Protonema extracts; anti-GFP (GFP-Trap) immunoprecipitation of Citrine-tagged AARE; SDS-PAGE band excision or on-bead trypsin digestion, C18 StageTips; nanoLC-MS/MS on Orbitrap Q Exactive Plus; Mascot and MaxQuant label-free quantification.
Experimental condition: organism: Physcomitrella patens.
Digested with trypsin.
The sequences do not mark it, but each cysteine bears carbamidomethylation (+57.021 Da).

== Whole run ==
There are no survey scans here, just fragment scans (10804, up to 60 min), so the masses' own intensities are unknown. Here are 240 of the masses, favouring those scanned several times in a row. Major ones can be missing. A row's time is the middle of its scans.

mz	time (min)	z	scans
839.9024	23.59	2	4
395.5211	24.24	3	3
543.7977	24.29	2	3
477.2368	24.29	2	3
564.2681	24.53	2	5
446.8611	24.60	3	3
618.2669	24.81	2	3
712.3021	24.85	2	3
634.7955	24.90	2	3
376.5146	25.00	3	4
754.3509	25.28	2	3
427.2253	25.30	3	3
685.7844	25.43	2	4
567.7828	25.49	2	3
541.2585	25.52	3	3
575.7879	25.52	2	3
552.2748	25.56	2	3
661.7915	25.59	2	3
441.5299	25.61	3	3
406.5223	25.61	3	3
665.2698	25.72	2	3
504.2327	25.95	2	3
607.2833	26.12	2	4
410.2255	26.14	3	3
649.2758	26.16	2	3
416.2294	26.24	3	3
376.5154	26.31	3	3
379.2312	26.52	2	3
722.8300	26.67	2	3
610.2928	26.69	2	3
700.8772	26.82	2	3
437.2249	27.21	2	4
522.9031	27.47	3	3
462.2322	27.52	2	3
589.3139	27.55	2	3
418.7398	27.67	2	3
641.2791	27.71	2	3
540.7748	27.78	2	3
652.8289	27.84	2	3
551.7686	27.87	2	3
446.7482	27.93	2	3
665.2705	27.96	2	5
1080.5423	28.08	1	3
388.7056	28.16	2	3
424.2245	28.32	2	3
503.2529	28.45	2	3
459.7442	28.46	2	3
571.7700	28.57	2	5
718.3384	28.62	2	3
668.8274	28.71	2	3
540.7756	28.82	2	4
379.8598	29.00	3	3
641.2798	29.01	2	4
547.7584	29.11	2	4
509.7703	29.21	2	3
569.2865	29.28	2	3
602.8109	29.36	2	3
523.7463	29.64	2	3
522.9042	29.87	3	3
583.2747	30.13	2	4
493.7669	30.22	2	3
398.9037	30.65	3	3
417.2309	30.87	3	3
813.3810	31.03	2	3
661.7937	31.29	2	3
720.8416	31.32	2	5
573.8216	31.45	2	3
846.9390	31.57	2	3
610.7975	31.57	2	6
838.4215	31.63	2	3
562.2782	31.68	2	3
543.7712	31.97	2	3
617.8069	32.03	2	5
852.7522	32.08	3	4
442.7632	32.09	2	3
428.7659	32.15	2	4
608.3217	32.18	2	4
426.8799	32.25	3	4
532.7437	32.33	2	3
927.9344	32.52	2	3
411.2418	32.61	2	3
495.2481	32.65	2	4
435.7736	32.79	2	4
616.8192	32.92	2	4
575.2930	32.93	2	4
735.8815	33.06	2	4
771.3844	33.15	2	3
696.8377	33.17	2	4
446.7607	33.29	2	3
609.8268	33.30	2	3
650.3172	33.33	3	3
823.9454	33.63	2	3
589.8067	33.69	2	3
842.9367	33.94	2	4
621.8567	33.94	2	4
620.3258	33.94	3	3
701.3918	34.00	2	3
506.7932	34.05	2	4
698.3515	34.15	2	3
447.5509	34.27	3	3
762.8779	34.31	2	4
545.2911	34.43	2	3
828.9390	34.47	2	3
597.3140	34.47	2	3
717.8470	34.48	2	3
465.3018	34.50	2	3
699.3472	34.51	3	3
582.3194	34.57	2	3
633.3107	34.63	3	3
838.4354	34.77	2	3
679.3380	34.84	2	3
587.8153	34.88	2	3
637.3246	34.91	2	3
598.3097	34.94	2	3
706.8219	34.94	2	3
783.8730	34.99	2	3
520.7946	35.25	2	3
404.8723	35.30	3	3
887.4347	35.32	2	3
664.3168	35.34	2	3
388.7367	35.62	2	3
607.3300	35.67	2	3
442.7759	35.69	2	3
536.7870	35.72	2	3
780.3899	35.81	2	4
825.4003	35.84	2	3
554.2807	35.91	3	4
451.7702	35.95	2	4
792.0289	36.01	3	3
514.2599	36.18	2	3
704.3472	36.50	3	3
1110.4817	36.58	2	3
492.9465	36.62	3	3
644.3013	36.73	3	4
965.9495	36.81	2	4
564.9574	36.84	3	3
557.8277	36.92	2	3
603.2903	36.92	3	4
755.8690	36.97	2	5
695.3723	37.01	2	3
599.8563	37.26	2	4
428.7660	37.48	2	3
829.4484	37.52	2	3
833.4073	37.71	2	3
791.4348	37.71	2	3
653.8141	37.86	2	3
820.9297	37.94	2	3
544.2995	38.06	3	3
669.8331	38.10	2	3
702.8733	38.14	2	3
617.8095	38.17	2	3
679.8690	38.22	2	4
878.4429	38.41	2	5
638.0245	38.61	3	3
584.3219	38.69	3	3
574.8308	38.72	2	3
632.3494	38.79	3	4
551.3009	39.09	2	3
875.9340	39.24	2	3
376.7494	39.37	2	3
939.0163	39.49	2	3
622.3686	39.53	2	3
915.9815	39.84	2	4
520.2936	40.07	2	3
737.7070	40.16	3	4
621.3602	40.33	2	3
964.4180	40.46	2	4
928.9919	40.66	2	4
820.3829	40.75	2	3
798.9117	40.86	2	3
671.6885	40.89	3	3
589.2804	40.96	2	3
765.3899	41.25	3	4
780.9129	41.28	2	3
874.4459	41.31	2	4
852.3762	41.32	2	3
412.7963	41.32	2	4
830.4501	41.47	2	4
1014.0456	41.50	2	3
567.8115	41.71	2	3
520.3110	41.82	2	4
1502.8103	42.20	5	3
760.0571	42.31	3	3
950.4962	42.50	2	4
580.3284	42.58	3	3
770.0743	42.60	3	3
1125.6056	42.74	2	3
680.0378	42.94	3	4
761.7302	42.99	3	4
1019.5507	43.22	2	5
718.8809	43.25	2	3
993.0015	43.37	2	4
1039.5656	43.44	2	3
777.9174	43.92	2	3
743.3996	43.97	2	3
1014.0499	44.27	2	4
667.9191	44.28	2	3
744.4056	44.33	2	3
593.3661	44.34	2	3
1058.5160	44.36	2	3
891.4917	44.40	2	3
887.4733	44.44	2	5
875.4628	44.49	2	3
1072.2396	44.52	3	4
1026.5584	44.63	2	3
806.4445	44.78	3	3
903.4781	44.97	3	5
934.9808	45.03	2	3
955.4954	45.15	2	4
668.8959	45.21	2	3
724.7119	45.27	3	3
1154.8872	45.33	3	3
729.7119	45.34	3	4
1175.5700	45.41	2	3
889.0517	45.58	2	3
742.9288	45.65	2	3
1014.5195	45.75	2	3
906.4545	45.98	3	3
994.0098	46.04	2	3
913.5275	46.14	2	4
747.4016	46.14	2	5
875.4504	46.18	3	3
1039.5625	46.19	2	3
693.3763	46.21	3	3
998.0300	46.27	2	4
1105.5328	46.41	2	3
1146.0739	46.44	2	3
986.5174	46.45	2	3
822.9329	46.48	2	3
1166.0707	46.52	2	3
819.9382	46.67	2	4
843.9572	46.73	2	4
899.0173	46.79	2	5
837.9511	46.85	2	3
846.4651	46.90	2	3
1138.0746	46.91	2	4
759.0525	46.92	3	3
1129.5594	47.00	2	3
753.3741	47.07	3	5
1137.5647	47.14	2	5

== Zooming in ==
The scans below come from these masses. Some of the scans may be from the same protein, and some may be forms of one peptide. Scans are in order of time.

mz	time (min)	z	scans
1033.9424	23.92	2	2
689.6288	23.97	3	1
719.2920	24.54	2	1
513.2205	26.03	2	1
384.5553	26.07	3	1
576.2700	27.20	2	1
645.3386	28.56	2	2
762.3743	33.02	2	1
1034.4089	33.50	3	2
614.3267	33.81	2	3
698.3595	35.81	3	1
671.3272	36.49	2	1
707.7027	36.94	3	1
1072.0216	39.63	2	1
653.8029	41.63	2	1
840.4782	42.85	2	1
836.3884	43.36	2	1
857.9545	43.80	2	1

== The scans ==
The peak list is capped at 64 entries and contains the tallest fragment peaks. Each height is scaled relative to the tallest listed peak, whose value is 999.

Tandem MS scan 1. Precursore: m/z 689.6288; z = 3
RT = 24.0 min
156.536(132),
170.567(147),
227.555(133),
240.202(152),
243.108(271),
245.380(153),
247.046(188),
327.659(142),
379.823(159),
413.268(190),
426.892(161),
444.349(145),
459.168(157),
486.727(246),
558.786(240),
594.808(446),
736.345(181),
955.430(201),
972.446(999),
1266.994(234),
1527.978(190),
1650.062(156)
Top candidate: GGQYDGSQSSQPSQNQDAGR
Confidence: low
Source protein: non-specific serine/threonine protein kinase (ARK, A0A0S1VWZ1, Physcomitrium patens), if the peptide is right
Explained peaks: 972.446 is y9 | 243.108 is b3 | 486.727 is y9++ | 955.430 is y9-NH3

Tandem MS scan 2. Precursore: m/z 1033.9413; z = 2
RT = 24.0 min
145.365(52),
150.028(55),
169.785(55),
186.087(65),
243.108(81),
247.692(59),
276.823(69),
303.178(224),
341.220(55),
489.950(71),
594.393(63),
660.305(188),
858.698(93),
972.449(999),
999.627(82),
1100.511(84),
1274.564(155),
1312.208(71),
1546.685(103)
Top candidate: GGQYDGSQSSQPSQNQDAGR
Confidence: high
Source protein: non-specific serine/threonine protein kinase (ARK, A0A0S1VWZ1, Physcomitrium patens)
Explained peaks: 972.449 is y9 | 303.178 is y3 | 660.305 is y6 | 1274.564 is y12 | 1546.685 is y15 | 1100.511 is y10 | 243.108 is b3 | 186.087 is internal GQ

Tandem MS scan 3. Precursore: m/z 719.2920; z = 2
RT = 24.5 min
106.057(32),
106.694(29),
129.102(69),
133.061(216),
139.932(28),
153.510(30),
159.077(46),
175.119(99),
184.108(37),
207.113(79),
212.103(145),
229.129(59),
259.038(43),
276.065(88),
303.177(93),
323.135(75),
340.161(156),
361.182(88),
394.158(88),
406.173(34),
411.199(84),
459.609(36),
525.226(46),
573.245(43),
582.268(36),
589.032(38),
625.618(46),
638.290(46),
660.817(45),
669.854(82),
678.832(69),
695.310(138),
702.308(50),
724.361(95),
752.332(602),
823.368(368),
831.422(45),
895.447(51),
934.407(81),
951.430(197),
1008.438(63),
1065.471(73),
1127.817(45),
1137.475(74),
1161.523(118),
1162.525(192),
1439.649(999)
Top candidate: DCPNQAGGGGYGER
Confidence: very high
Source protein: Replication protein A subunit (LOC112276003, A0A2K1IJN9, Physcomitrium patens)
Explained peaks: 752.332 is y8 | 823.368 is y9 | 951.430 is y10 | 1162.525 is y12 | 340.161 is internal PNQ | 695.310 is y7 | 175.119 is y1 | 276.065 is b2 | 361.182 is y3 | 411.199 is internal PNQA | 934.407 is y10-NH3 | 1065.471 is y11 | 638.290 is y6

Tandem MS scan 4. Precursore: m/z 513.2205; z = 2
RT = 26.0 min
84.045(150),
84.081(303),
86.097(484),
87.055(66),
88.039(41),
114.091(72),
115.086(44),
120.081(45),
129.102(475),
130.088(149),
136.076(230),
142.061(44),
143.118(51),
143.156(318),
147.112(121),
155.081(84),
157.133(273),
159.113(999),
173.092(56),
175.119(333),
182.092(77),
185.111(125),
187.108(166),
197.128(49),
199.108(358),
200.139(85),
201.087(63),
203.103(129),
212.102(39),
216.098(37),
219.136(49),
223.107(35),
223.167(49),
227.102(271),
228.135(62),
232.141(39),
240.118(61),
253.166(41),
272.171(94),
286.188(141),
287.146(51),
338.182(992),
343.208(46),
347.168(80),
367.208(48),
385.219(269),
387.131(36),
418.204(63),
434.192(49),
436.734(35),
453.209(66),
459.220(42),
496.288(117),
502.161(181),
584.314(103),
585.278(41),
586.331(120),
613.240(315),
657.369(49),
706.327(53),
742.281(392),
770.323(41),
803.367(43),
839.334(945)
Top candidate: SVPECDYR
Confidence: very high
Source protein: Replication protein A subunit (LOC112276003, A0A2K1IJN9, Physcomitrium patens)
Explained peaks: 159.113 is a2 | 338.182 is y2 | 839.334 is y6 | 742.281 is y5 | 199.108 is internal PE-CO | 175.119 is y1 | 613.240 is y4 | 227.102 is internal PE | 136.076 is imm Y | 502.161 is internal PECD | 187.108 is b2 | 84.045 is imm E-H2O | 453.209 is y3 | 197.128 is internal VP | 88.039 is imm D | 387.131 is internal PEC

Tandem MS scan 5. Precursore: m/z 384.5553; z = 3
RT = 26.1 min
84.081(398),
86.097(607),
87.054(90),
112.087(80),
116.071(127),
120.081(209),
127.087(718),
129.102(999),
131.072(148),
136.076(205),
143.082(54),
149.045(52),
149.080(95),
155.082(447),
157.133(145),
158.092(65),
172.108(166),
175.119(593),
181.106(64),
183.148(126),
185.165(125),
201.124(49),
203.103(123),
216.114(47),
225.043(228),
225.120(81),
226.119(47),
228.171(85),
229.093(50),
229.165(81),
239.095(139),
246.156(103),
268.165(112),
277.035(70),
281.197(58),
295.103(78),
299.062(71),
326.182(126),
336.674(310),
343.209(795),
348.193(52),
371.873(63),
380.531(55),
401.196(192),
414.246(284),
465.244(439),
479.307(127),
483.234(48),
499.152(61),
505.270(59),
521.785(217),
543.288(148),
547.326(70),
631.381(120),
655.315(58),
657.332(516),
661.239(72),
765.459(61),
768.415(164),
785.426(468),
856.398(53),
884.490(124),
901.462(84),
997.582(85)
Top candidate: GPIVKNEAPAR
Confidence: very high
Source protein: Replication protein A subunit (LOC112276003, A0A2K1IJN9, Physcomitrium patens)
Explained peaks: 343.209 is y3 | 127.087 is a2 | 86.097 is imm L/I | 175.119 is y1 | 657.332 is y6 | 785.426 is y7 | 155.082 is b2 | 84.081 is imm K-NH3 | 414.246 is y4 | 172.108 is y3++ | 543.288 is y5 | 326.182 is y3-NH3 | 884.490 is y8 | 268.165 is b3 | 246.156 is y2 | 997.582 is y9 | 228.171 is internal VK | 112.087 is imm R-NH3 | 158.092 is y1-NH3

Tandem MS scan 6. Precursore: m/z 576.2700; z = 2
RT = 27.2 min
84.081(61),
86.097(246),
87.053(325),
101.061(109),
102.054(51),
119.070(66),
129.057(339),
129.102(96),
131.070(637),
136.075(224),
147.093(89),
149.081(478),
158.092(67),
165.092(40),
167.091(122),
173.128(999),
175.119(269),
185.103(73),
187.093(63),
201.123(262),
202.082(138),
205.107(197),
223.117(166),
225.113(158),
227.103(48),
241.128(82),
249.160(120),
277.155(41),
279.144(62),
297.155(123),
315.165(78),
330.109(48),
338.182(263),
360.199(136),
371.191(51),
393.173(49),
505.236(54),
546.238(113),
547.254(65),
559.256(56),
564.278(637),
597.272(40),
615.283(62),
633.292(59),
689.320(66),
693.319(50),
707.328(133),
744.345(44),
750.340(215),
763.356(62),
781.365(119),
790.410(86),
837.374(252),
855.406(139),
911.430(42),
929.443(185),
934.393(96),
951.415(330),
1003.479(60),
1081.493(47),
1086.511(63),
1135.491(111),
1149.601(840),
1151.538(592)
Top candidate: SLNSGEPEYR
Confidence: very high
Source protein: a variant or close relative of Replication protein A subunit (LOC112276003, A0A2K1IJN9, Physcomitrium patens)
Explained peaks: 173.128 is a2 | 564.278 is y4 | 1151.538 is parent | 951.415 is y8 | 175.119 is y1 | 338.182 is y2 | 201.123 is b2 | 837.374 is y7 | 86.097 is imm L/I | 136.075 is imm Y | 750.340 is y6 | 297.155 is b3-H2O | 934.393 is y8-NH3 | 315.165 is b3 | 158.092 is y1-NH3 | 547.254 is y4-NH3 | 102.054 is imm E | 693.319 is y5

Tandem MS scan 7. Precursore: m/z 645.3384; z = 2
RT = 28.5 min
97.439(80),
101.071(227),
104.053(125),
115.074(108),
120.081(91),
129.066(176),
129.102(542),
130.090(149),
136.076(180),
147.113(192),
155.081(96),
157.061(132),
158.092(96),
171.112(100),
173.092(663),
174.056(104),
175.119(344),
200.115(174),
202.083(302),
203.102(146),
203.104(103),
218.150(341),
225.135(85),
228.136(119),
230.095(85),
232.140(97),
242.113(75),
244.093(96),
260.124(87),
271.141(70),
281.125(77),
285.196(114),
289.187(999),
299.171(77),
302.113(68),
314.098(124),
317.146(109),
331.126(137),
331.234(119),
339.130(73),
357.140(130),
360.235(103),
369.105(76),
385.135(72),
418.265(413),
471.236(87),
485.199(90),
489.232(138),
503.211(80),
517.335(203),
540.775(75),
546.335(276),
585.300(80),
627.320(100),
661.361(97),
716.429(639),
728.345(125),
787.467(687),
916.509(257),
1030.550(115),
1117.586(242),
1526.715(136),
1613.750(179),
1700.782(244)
Top candidate: TASNEAAQVSIAK
Confidence: very high
Source protein: eIF-4F 25 kDa subunit (LOC112289123, A9S0E0, Physcomitrium patens)
Explained peaks: 787.467 is y8 | 173.092 is b2 | 716.429 is y7 | 129.102 is y1-H2O | 418.265 is y4 | 218.150 is y2 | 916.509 is y9 | 1117.586 is y11 | 101.071 is imm Q | 517.335 is y5 | 147.113 is y1 | 331.126 is internal SNE | 357.140 is b4-NH3 | 331.234 is y3 | 1030.550 is y10 | 155.081 is b2-H2O | 485.199 is b5-H2O | 260.124 is b3 | 503.211 is b5 | 299.171 is internal AQV | 242.113 is b3-H2O | 271.141 is internal AAQ

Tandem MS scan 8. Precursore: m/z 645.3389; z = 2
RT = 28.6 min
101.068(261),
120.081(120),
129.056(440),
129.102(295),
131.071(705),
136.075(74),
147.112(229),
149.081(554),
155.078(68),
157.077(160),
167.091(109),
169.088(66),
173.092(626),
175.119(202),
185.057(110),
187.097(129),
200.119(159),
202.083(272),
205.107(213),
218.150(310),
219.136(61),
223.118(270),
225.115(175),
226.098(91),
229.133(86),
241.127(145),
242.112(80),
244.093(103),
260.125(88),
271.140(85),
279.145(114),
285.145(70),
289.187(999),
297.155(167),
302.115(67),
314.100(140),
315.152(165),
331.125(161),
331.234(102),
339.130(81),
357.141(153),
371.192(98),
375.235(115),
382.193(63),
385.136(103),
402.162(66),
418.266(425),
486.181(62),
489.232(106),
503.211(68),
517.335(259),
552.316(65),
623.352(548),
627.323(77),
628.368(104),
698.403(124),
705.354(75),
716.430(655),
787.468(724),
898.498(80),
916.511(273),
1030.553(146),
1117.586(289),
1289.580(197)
Same precursor as scan 7 and at about the same time. Recurring here: that scan's y3, y4, y5, y7, y8, y9, y10 and y11.
Top candidate: TASNEAAQVSIAK
Confidence: very high
Source protein: eIF-4F 25 kDa subunit (LOC112289123, A9S0E0, Physcomitrium patens)
Explained peaks: 787.468 is y8 | 716.430 is y7 | 173.092 is b2 | 418.266 is y4 | 218.150 is y2 | 129.102 is y1-H2O | 1117.586 is y11 | 916.511 is y9 | 517.335 is y5 | 147.112 is y1 | 331.125 is internal SNE | 357.141 is b4-NH3 | 1030.553 is y10 | 628.368 is y6-NH3 | 331.234 is y3 | 260.125 is b3 | 271.140 is internal AAQ | 242.112 is b3-H2O | 898.498 is y9-H2O | 503.211 is b5 | 402.162 is internal ASNE | 486.181 is b5-NH3

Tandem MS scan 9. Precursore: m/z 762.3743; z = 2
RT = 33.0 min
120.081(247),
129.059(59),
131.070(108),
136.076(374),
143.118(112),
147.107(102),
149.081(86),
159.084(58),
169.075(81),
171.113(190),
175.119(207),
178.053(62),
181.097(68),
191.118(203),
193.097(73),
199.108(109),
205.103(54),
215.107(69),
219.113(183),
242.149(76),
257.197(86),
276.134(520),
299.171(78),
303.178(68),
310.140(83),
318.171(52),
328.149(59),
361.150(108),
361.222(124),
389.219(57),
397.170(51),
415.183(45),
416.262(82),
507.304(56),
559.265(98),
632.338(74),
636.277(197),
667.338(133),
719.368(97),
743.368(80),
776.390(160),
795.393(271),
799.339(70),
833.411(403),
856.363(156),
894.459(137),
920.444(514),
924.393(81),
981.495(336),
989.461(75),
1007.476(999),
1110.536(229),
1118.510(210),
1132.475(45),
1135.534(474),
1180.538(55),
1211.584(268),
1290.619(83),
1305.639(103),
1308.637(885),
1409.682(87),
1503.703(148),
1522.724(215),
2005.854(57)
Top candidate: AFGLQSSGGSSEIQR
Confidence: very high
Source protein: MHD1 domain-containing protein (LOC112292651, A0A2K1JC04, Physcomitrium patens)
Explained peaks: 1007.476 is y10 | 276.134 is b3 | 920.444 is y9 | 1135.534 is y11 | 833.411 is y8 | 120.081 is imm F | 1118.510 is y11-NH3 | 175.119 is y1 | 191.118 is a2 | 171.113 is internal GL | 219.113 is b2 | 776.390 is y7 | 361.222 is a4 | 143.118 is internal GL-CO | 1305.639 is y13 | 559.265 is y11-H2O++ | 719.368 is y6 | 416.262 is y3 | 299.171 is internal GLQ | 242.149 is internal LQ | 989.461 is y10-H2O | 632.338 is y5 | 303.178 is y2 | 389.219 is b4

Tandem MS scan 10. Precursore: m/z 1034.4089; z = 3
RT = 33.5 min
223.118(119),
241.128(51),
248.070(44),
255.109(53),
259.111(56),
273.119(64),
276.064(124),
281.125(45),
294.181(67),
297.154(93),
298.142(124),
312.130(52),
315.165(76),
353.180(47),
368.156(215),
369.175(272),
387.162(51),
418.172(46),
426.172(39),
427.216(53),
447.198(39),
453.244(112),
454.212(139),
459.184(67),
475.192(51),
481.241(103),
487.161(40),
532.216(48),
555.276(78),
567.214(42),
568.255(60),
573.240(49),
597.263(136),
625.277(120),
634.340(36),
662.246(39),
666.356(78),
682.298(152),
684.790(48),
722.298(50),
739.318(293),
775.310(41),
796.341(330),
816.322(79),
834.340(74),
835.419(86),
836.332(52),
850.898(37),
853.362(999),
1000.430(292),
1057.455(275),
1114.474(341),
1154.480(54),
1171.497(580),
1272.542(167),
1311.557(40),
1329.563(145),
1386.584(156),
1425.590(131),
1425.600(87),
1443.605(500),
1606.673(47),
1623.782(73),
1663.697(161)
Top candidate: DCPNSGGGGGSYGGGSAGYGGGTGGGFGGGGGNCFK
Confidence: very high
Source protein: Replication protein A subunit (LOC112276003, A0A2K1IJN9, Physcomitrium patens)
Explained peaks: 853.362 is y9 | 1171.497 is y13 | 1443.605 is y17 | 1114.474 is y12 | 796.341 is y8 | 739.318 is y7 | 1000.430 is y10 | 1057.455 is y11 | 1272.542 is y14 | 1663.697 is y19 | 1386.584 is y16 | 682.298 is y6 | 1329.563 is y15 | 454.212 is y3 | 276.064 is b2 | 625.277 is y5 | 1425.600 is y17-H2O | 294.181 is y2 | 273.119 is internal GGSA | 568.255 is y4 | 836.332 is y9-NH3 | 684.790 is y16-H2O++ | 1606.673 is y18 | 248.070 is a2 | 1311.557 is y15-H2O | 487.161 is b4

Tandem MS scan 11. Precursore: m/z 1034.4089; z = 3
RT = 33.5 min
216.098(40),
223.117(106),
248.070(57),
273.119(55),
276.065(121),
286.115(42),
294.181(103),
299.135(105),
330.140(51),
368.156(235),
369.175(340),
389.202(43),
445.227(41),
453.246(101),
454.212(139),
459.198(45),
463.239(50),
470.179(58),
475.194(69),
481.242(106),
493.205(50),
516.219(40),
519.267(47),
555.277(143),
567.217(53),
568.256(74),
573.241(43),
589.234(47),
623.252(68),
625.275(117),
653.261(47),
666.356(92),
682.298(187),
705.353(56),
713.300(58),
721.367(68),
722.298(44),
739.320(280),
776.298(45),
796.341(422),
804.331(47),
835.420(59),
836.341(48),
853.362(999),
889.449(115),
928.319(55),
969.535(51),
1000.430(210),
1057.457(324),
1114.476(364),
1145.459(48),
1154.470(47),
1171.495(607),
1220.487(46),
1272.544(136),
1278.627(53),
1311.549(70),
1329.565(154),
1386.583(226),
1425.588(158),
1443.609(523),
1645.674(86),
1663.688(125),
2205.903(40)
The same precursor as scan 10 and at about the same time. Recurring here: that scan's y11, y12, y13, y14, y15, y16, y17 and y19.
Top candidate: DCPNSGGGGGSYGGGSAGYGGGTGGGFGGGGGNCFK
Confidence: very high
Source protein: Replication protein A subunit (LOC112276003, A0A2K1IJN9, Physcomitrium patens)
Explained peaks: 853.362 is y9 | 1171.495 is y13 | 1443.609 is y17 | 796.341 is y8 | 1114.476 is y12 | 1057.457 is y11 | 739.320 is y7 | 1386.583 is y16 | 1000.430 is y10 | 682.298 is y6 | 1425.588 is y17-H2O | 1329.565 is y15 | 454.212 is y3 | 1272.544 is y14 | 1663.688 is y19 | 276.065 is b2 | 625.275 is y5 | 299.135 is internal PNS | 294.181 is y2 | 1645.674 is y19-H2O | 568.256 is y4 | 1311.549 is y15-H2O | 713.300 is y17-H2O++ | 248.070 is a2 | 273.119 is internal GGSA | 928.319 is b11-H2O | 836.341 is y9-NH3 | 1154.470 is y13-NH3 | 286.115 is internal GGGN | 216.098 is internal GSA

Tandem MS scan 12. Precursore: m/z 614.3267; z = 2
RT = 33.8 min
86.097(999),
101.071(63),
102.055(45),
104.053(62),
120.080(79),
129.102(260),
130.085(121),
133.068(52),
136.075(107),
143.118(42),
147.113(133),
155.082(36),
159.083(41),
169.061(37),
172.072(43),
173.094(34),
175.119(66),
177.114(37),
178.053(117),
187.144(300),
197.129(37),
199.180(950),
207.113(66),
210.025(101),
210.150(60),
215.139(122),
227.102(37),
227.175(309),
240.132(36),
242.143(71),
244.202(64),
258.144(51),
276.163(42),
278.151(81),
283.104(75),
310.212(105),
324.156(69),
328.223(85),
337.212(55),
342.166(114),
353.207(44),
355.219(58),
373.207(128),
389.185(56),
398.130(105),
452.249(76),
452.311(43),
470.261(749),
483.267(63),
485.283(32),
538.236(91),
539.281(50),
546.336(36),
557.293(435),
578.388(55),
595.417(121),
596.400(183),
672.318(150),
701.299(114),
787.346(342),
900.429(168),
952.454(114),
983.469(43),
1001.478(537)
Top candidate: LITLDDSPPEK
Confidence: very high
Source protein: PGR5-like protein 1A, chloroplastic (LOC112287583, A0A2K1JZ41, Physcomitrium patens)
Explained peaks: 86.097 is imm L/I | 199.180 is a2 | 470.261 is y4 | 1001.478 is y9 | 557.293 is y5 | 787.346 is y7 | 227.175 is b2 | 187.144 is internal IT-CO | 129.102 is y1-H2O | 900.429 is y8 | 672.318 is y6 | 147.113 is y1 | 373.207 is y3 | 215.139 is internal IT | 130.085 is y1-NH3 | 310.212 is b3-H2O | 328.223 is b3 | 452.249 is y4-H2O | 324.156 is internal PPE | 258.144 is y2-H2O | 539.281 is y5-H2O | 102.055 is imm E | 983.469 is y9-H2O | 197.129 is internal IT-H2O | 227.102 is internal PE

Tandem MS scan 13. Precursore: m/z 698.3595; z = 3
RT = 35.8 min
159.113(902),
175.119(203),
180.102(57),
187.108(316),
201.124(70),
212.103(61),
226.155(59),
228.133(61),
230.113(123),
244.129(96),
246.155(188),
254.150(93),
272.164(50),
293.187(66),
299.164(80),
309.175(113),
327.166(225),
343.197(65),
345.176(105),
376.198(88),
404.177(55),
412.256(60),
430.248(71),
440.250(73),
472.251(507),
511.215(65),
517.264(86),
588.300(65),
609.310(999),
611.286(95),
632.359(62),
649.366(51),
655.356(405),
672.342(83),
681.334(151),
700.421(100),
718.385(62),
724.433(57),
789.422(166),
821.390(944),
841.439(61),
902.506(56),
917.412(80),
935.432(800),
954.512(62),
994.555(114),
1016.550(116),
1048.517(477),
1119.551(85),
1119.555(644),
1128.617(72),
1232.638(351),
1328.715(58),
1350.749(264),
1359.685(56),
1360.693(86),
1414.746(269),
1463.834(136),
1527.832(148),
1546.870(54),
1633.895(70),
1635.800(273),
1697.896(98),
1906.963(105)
Top candidate: SVGTISSTQLAINPDHPEAR
Confidence: very high
Source protein: a variant or close relative of Replication protein A subunit (LOC112276003, A0A2K1IJN9, Physcomitrium patens)
Explained peaks: 609.310 is y5 | 821.390 is y7 | 159.113 is a2 | 935.432 is y8 | 1119.555 is y10 | 472.251 is y4 | 1048.517 is y9 | 1232.638 is y11 | 187.108 is b2 | 1635.800 is y15 | 327.166 is b4-H2O | 175.119 is y1 | 246.155 is y2 | 230.113 is internal TQ | 1906.963 is y18 | 345.176 is b4 | 244.129 is b3 | 1360.693 is y12 | 672.342 is y12-NH3++ | 440.250 is b5-H2O | 201.124 is internal IS | 343.197 is internal TQL | 228.133 is internal IN | 212.103 is internal NP | 412.256 is internal LAIN | 404.177 is internal SSTQ

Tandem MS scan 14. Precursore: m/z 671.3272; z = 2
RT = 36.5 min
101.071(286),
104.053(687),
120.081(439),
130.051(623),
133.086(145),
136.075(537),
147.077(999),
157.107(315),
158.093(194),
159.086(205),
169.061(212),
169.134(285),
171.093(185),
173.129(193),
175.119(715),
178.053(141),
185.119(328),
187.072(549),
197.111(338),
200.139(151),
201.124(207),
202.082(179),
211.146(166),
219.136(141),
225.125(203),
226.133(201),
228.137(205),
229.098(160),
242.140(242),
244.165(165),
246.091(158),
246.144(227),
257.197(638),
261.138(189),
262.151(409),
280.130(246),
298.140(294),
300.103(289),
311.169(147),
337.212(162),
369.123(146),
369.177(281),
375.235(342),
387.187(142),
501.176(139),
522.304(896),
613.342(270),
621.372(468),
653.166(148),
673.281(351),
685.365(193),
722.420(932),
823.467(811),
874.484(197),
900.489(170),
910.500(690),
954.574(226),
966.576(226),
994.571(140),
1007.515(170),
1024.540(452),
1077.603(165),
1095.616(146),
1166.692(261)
Top candidate: EGMNSTTVFLSR
Confidence: very high
Source protein: Replication protein A subunit (LOC112276003, A0A2K1IJN9, Physcomitrium patens)
Explained peaks: 722.420 is y6 | 522.304 is y4 | 823.467 is y7 | 175.119 is y1 | 910.500 is y8 | 104.053 is imm M | 187.072 is b2 | 621.372 is y5 | 1024.540 is y9 | 120.081 is imm F | 262.151 is y2 | 375.235 is y3 | 157.107 is y1-H2O | 300.103 is b3-H2O | 169.061 is b2-H2O | 201.124 is internal TV | 158.093 is y1-NH3 | 173.129 is internal TV-CO | 202.082 is internal NS | 1007.515 is y9-NH3 | 246.091 is internal MN | 501.176 is b5-H2O

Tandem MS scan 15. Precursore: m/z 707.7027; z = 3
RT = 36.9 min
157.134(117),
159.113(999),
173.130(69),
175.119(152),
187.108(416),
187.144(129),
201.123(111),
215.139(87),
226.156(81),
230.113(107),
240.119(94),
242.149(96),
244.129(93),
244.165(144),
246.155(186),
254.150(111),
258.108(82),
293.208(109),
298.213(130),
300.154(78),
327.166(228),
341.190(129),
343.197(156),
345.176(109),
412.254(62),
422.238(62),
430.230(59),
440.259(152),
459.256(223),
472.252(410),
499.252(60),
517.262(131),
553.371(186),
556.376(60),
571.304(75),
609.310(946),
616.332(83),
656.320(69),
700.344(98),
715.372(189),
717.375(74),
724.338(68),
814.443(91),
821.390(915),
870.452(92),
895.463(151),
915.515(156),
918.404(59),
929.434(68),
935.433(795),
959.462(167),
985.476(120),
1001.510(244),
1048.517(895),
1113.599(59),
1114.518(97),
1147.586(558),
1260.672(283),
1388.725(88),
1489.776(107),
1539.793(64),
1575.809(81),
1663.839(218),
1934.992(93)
Top candidate: SVGTISSTQLVINPDHPEAR
Confidence: very high
Source protein: Replication protein A subunit (LOC112276003, A0A2K1IJN9, Physcomitrium patens)
Explained peaks: 159.113 is a2 | 609.310 is y5 | 821.390 is y7 | 1048.517 is y9 | 935.433 is y8 | 1147.586 is y10 | 187.108 is b2 | 472.252 is y4 | 1260.672 is y11 | 327.166 is b4-H2O | 1663.839 is y15 | 246.155 is y2 | 343.197 is internal TQL | 175.119 is y1 | 187.144 is internal TI-CO | 201.123 is internal IS | 345.176 is b4 | 230.113 is internal TQ | 1489.776 is y13 | 242.149 is internal QL | 244.129 is b3 | 1934.992 is y18 | 1388.725 is y12 | 215.139 is internal TI | 173.130 is internal IS-CO | 724.338 is y6 | 918.404 is y8-NH3 | 430.230 is internal STQL

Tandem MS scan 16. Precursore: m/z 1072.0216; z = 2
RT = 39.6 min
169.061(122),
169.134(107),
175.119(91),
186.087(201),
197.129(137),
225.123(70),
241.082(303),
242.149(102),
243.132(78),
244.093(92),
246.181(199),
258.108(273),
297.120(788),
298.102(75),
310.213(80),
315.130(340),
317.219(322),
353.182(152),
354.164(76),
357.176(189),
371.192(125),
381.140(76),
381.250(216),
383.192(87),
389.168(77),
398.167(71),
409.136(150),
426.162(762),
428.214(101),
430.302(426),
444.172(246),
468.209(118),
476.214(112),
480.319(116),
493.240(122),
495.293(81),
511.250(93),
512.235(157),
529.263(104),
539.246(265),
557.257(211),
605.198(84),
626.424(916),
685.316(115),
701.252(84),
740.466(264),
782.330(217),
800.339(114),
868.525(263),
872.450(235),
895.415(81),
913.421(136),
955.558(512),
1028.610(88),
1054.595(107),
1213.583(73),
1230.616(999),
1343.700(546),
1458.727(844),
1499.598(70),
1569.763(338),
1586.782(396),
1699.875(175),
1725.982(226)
Top candidate: EGQELQDLCDSGANPVLAVK
Confidence: very high
Source protein: Replication protein A subunit (LOC112276003, A0A2K1IJN9, Physcomitrium patens)
Explained peaks: 1230.616 is y12 | 626.424 is y6 | 1458.727 is y14 | 297.120 is b3-H2O | 426.162 is b4-H2O | 1343.700 is y13 | 955.558 is y10 | 430.302 is y4 | 1586.782 is y15 | 315.130 is b3 | 1569.763 is y15-NH3 | 317.219 is y3 | 258.108 is internal QE | 539.246 is b5-H2O | 740.466 is y7 | 868.525 is y9 | 444.172 is b4 | 782.330 is b7-H2O | 381.250 is internal PVLA | 557.257 is b5 | 186.087 is internal GQ | 246.181 is y2 | 357.176 is internal LQD | 1699.875 is y16 | 353.182 is internal QEL-H2O | 197.129 is internal PV | 913.421 is b8 | 371.192 is internal QEL | 169.061 is b2-H2O | 480.319 is internal PVLAV | 685.316 is b6 | 800.339 is b7 | 169.134 is internal PV-CO | 529.263 is a5 | 242.149 is internal LQ | 428.214 is internal GQEL | 244.093 is internal QD | 895.415 is b8-H2O | 310.213 is internal PVL | 243.132 is internal EL | 298.102 is b3-NH3 | 1213.583 is y12-NH3 | 225.123 is internal EL-H2O | 1499.598 is b14-H2O

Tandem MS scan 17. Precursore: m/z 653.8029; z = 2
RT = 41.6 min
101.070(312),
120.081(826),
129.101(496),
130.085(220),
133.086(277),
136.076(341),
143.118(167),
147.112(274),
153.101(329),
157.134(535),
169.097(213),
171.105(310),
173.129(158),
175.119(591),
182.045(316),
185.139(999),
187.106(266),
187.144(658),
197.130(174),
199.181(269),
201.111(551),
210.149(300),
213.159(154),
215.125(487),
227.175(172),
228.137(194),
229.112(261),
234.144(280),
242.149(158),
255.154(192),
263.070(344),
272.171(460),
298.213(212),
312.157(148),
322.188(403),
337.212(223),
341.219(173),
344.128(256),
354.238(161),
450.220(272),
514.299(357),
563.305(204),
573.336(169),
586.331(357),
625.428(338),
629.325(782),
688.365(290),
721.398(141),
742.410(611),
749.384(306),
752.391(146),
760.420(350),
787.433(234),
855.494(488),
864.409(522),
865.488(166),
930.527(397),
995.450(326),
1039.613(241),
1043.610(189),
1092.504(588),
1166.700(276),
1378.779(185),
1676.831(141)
Top candidate: VDPMDWISESK
Confidence: very high
Source protein: Replication protein A subunit (LOC112276003, A0A2K1IJN9, Physcomitrium patens)
Explained peaks: 1092.504 is y9 | 864.409 is y7 | 129.101 is y1-H2O | 995.450 is y8 | 749.384 is y6 | 234.144 is y2 | 147.112 is y1 | 450.220 is y4 | 187.106 is a2 | 130.085 is y1-NH3 | 563.305 is y5 | 312.157 is b3

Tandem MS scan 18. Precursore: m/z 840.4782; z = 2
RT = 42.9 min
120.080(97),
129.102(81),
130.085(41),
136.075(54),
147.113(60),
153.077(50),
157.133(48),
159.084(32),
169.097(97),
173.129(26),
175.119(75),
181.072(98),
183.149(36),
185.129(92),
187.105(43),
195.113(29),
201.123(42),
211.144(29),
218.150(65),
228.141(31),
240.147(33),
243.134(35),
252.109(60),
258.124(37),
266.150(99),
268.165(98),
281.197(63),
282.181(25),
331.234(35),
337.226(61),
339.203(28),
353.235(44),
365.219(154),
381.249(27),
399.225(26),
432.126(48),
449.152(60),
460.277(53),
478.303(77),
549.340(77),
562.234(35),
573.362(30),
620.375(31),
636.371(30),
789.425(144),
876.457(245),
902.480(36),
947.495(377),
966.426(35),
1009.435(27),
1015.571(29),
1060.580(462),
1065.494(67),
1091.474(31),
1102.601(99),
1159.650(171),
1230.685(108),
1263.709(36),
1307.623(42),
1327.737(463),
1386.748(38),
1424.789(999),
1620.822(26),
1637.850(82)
Top candidate: LAAPPAVIASPLQFER
Confidence: very high
Source protein: non-specific serine/threonine protein kinase (ARK, A0A0S1VWZ1, Physcomitrium patens)
Explained peaks: 1424.789 is y13 | 1327.737 is y12 | 1060.580 is y9 | 947.495 is y8 | 876.457 is y7 | 1159.650 is y10 | 365.219 is internal PPAV | 789.425 is y6 | 1230.685 is y11 | 266.150 is internal APP | 268.165 is internal PAV | 169.097 is internal AP | 120.080 is imm F | 185.129 is b2 | 478.303 is internal PPAVI | 549.340 is internal PPAVIA | 175.119 is y1 | 157.133 is a2 | 183.149 is internal PL-CO | 620.375 is b7 | 211.144 is internal PL | 195.113 is internal PP | 339.203 is internal PLQ | 381.249 is internal PAVI

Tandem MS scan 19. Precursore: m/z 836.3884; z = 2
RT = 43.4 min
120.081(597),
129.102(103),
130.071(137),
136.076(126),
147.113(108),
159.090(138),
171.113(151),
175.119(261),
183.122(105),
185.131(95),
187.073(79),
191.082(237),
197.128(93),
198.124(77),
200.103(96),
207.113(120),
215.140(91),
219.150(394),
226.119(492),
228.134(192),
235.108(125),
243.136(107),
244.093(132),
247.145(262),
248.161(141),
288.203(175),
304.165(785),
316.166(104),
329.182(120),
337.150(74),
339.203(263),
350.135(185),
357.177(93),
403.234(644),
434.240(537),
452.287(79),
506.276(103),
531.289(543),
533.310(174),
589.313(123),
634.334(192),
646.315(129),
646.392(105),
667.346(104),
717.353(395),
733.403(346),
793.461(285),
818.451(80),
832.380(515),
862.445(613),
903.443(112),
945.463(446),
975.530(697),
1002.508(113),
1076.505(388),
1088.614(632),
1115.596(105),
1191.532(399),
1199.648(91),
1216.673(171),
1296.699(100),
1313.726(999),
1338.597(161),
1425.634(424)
Top candidate: VFSFDMLDADGGEIR
Confidence: very high
Source protein: Replication protein A subunit (LOC112276003, A0A2K1IJN9, Physcomitrium patens)
Explained peaks: 120.081 is imm F | 531.289 is y5 | 832.380 is y8 | 945.463 is y9 | 1425.634 is y13 | 1191.532 is y11 | 717.353 is y7 | 219.150 is a2 | 1076.505 is y10 | 247.145 is b2 | 175.119 is y1 | 350.135 is internal SFD | 288.203 is y2 | 1338.597 is y12 | 244.093 is internal ADG | 646.315 is y6 | 316.166 is b3-H2O | 357.177 is internal GGEI

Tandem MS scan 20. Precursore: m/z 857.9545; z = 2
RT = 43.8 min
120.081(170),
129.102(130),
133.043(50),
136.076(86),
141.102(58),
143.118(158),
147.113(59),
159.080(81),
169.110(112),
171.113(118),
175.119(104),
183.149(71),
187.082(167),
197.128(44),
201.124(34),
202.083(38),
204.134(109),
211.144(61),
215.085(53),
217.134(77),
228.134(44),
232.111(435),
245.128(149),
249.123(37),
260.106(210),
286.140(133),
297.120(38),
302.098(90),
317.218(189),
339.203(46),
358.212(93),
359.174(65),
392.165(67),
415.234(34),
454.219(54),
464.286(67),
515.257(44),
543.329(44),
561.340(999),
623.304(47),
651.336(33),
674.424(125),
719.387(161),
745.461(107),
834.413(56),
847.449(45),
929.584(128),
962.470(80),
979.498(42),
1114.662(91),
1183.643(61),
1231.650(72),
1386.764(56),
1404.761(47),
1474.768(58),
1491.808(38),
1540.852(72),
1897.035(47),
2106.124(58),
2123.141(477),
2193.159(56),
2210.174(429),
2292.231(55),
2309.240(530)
Top candidate: GIDADEGQALAIPFLGK
Confidence: very high
Source protein: Protein-S-isoprenylcysteine O-methyltransferase (LOC112291363, A0A7I4BZX6, Physcomitrium patens)
Explained peaks: 561.340 is y5 | 317.218 is y3 | 120.081 is imm F | 143.118 is a2 | 286.140 is b3 | 129.102 is y1-H2O | 929.584 is y9 | 674.424 is y6 | 171.113 is b2 | 204.134 is y2 | 745.461 is y7 | 358.212 is internal IPF | 1114.662 is y11 | 302.098 is internal DAD | 464.286 is y4 | 147.113 is y1 | 415.234 is internal PFLG

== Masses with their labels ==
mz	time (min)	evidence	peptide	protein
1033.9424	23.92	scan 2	GGQYDGSQSSQPSQNQDAGR	ARK
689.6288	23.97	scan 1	GGQYDGSQSSQPSQNQDAGR (uncertain)	ARK, if the peptide is right
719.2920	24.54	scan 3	DCPNQAGGGGYGER	Replication protein A subunit (A0A2K1IJN9)
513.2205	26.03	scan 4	SVPECDYR	Replication protein A subunit (A0A2K1IJN9)
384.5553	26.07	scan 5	GPIVKNEAPAR	Replication protein A subunit (A0A2K1IJN9)
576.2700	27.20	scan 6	SLNSGEPEYR	a variant or close relative of Replication protein A subunit (A0A2K1IJN9)
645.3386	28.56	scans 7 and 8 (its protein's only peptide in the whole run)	TASNEAAQVSIAK	eIF-4F 25 kDa subunit (A9S0E0) (rests on one peptide)
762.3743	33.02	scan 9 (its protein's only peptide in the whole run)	AFGLQSSGGSSEIQR	MHD1 domain-containing protein (A0A2K1JC04) (rests on one peptide)
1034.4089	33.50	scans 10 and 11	DCPNSGGGGGSYGGGSAGYGGGTGGGFGGGGGNCFK	Replication protein A subunit (A0A2K1IJN9)
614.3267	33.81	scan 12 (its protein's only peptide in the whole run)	LITLDDSPPEK	PGR5-like protein 1A, chloroplastic (A0A2K1JZ41) (rests on one peptide)
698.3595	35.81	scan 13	SVGTISSTQLAINPDHPEAR	a variant or close relative of Replication protein A subunit (A0A2K1IJN9)
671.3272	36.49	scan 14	EGMNSTTVFLSR	Replication protein A subunit (A0A2K1IJN9)
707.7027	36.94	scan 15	SVGTISSTQLVINPDHPEAR	Replication protein A subunit (A0A2K1IJN9)
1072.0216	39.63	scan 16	EGQELQDLCDSGANPVLAVK	Replication protein A subunit (A0A2K1IJN9)
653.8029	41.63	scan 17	VDPMDWISESK	Replication protein A subunit (A0A2K1IJN9)
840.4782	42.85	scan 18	LAAPPAVIASPLQFER	ARK
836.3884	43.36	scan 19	VFSFDMLDADGGEIR	Replication protein A subunit (A0A2K1IJN9)
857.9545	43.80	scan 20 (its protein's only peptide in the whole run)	GIDADEGQALAIPFLGK	Protein-S-isoprenylcysteine O-methyltransferase (A0A7I4BZX6) (rests on one peptide)

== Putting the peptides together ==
- Scans 2 and 18: 2 peptides of non-specific serine/threonine protein kinase (ARK, A0A0S1VWZ1, Physcomitrium patens). These scans cover residues 653-668 and 793-812 of its 1148 residues. Scan 1 may belong here too.
- Scans 3, 4, 5, 6, 10, 11, 13, 14, 15, 16, 17 and 19: 11 peptides of Replication protein A subunit (LOC112276003, A0A2K1IJN9, Physcomitrium patens) or of its close relatives.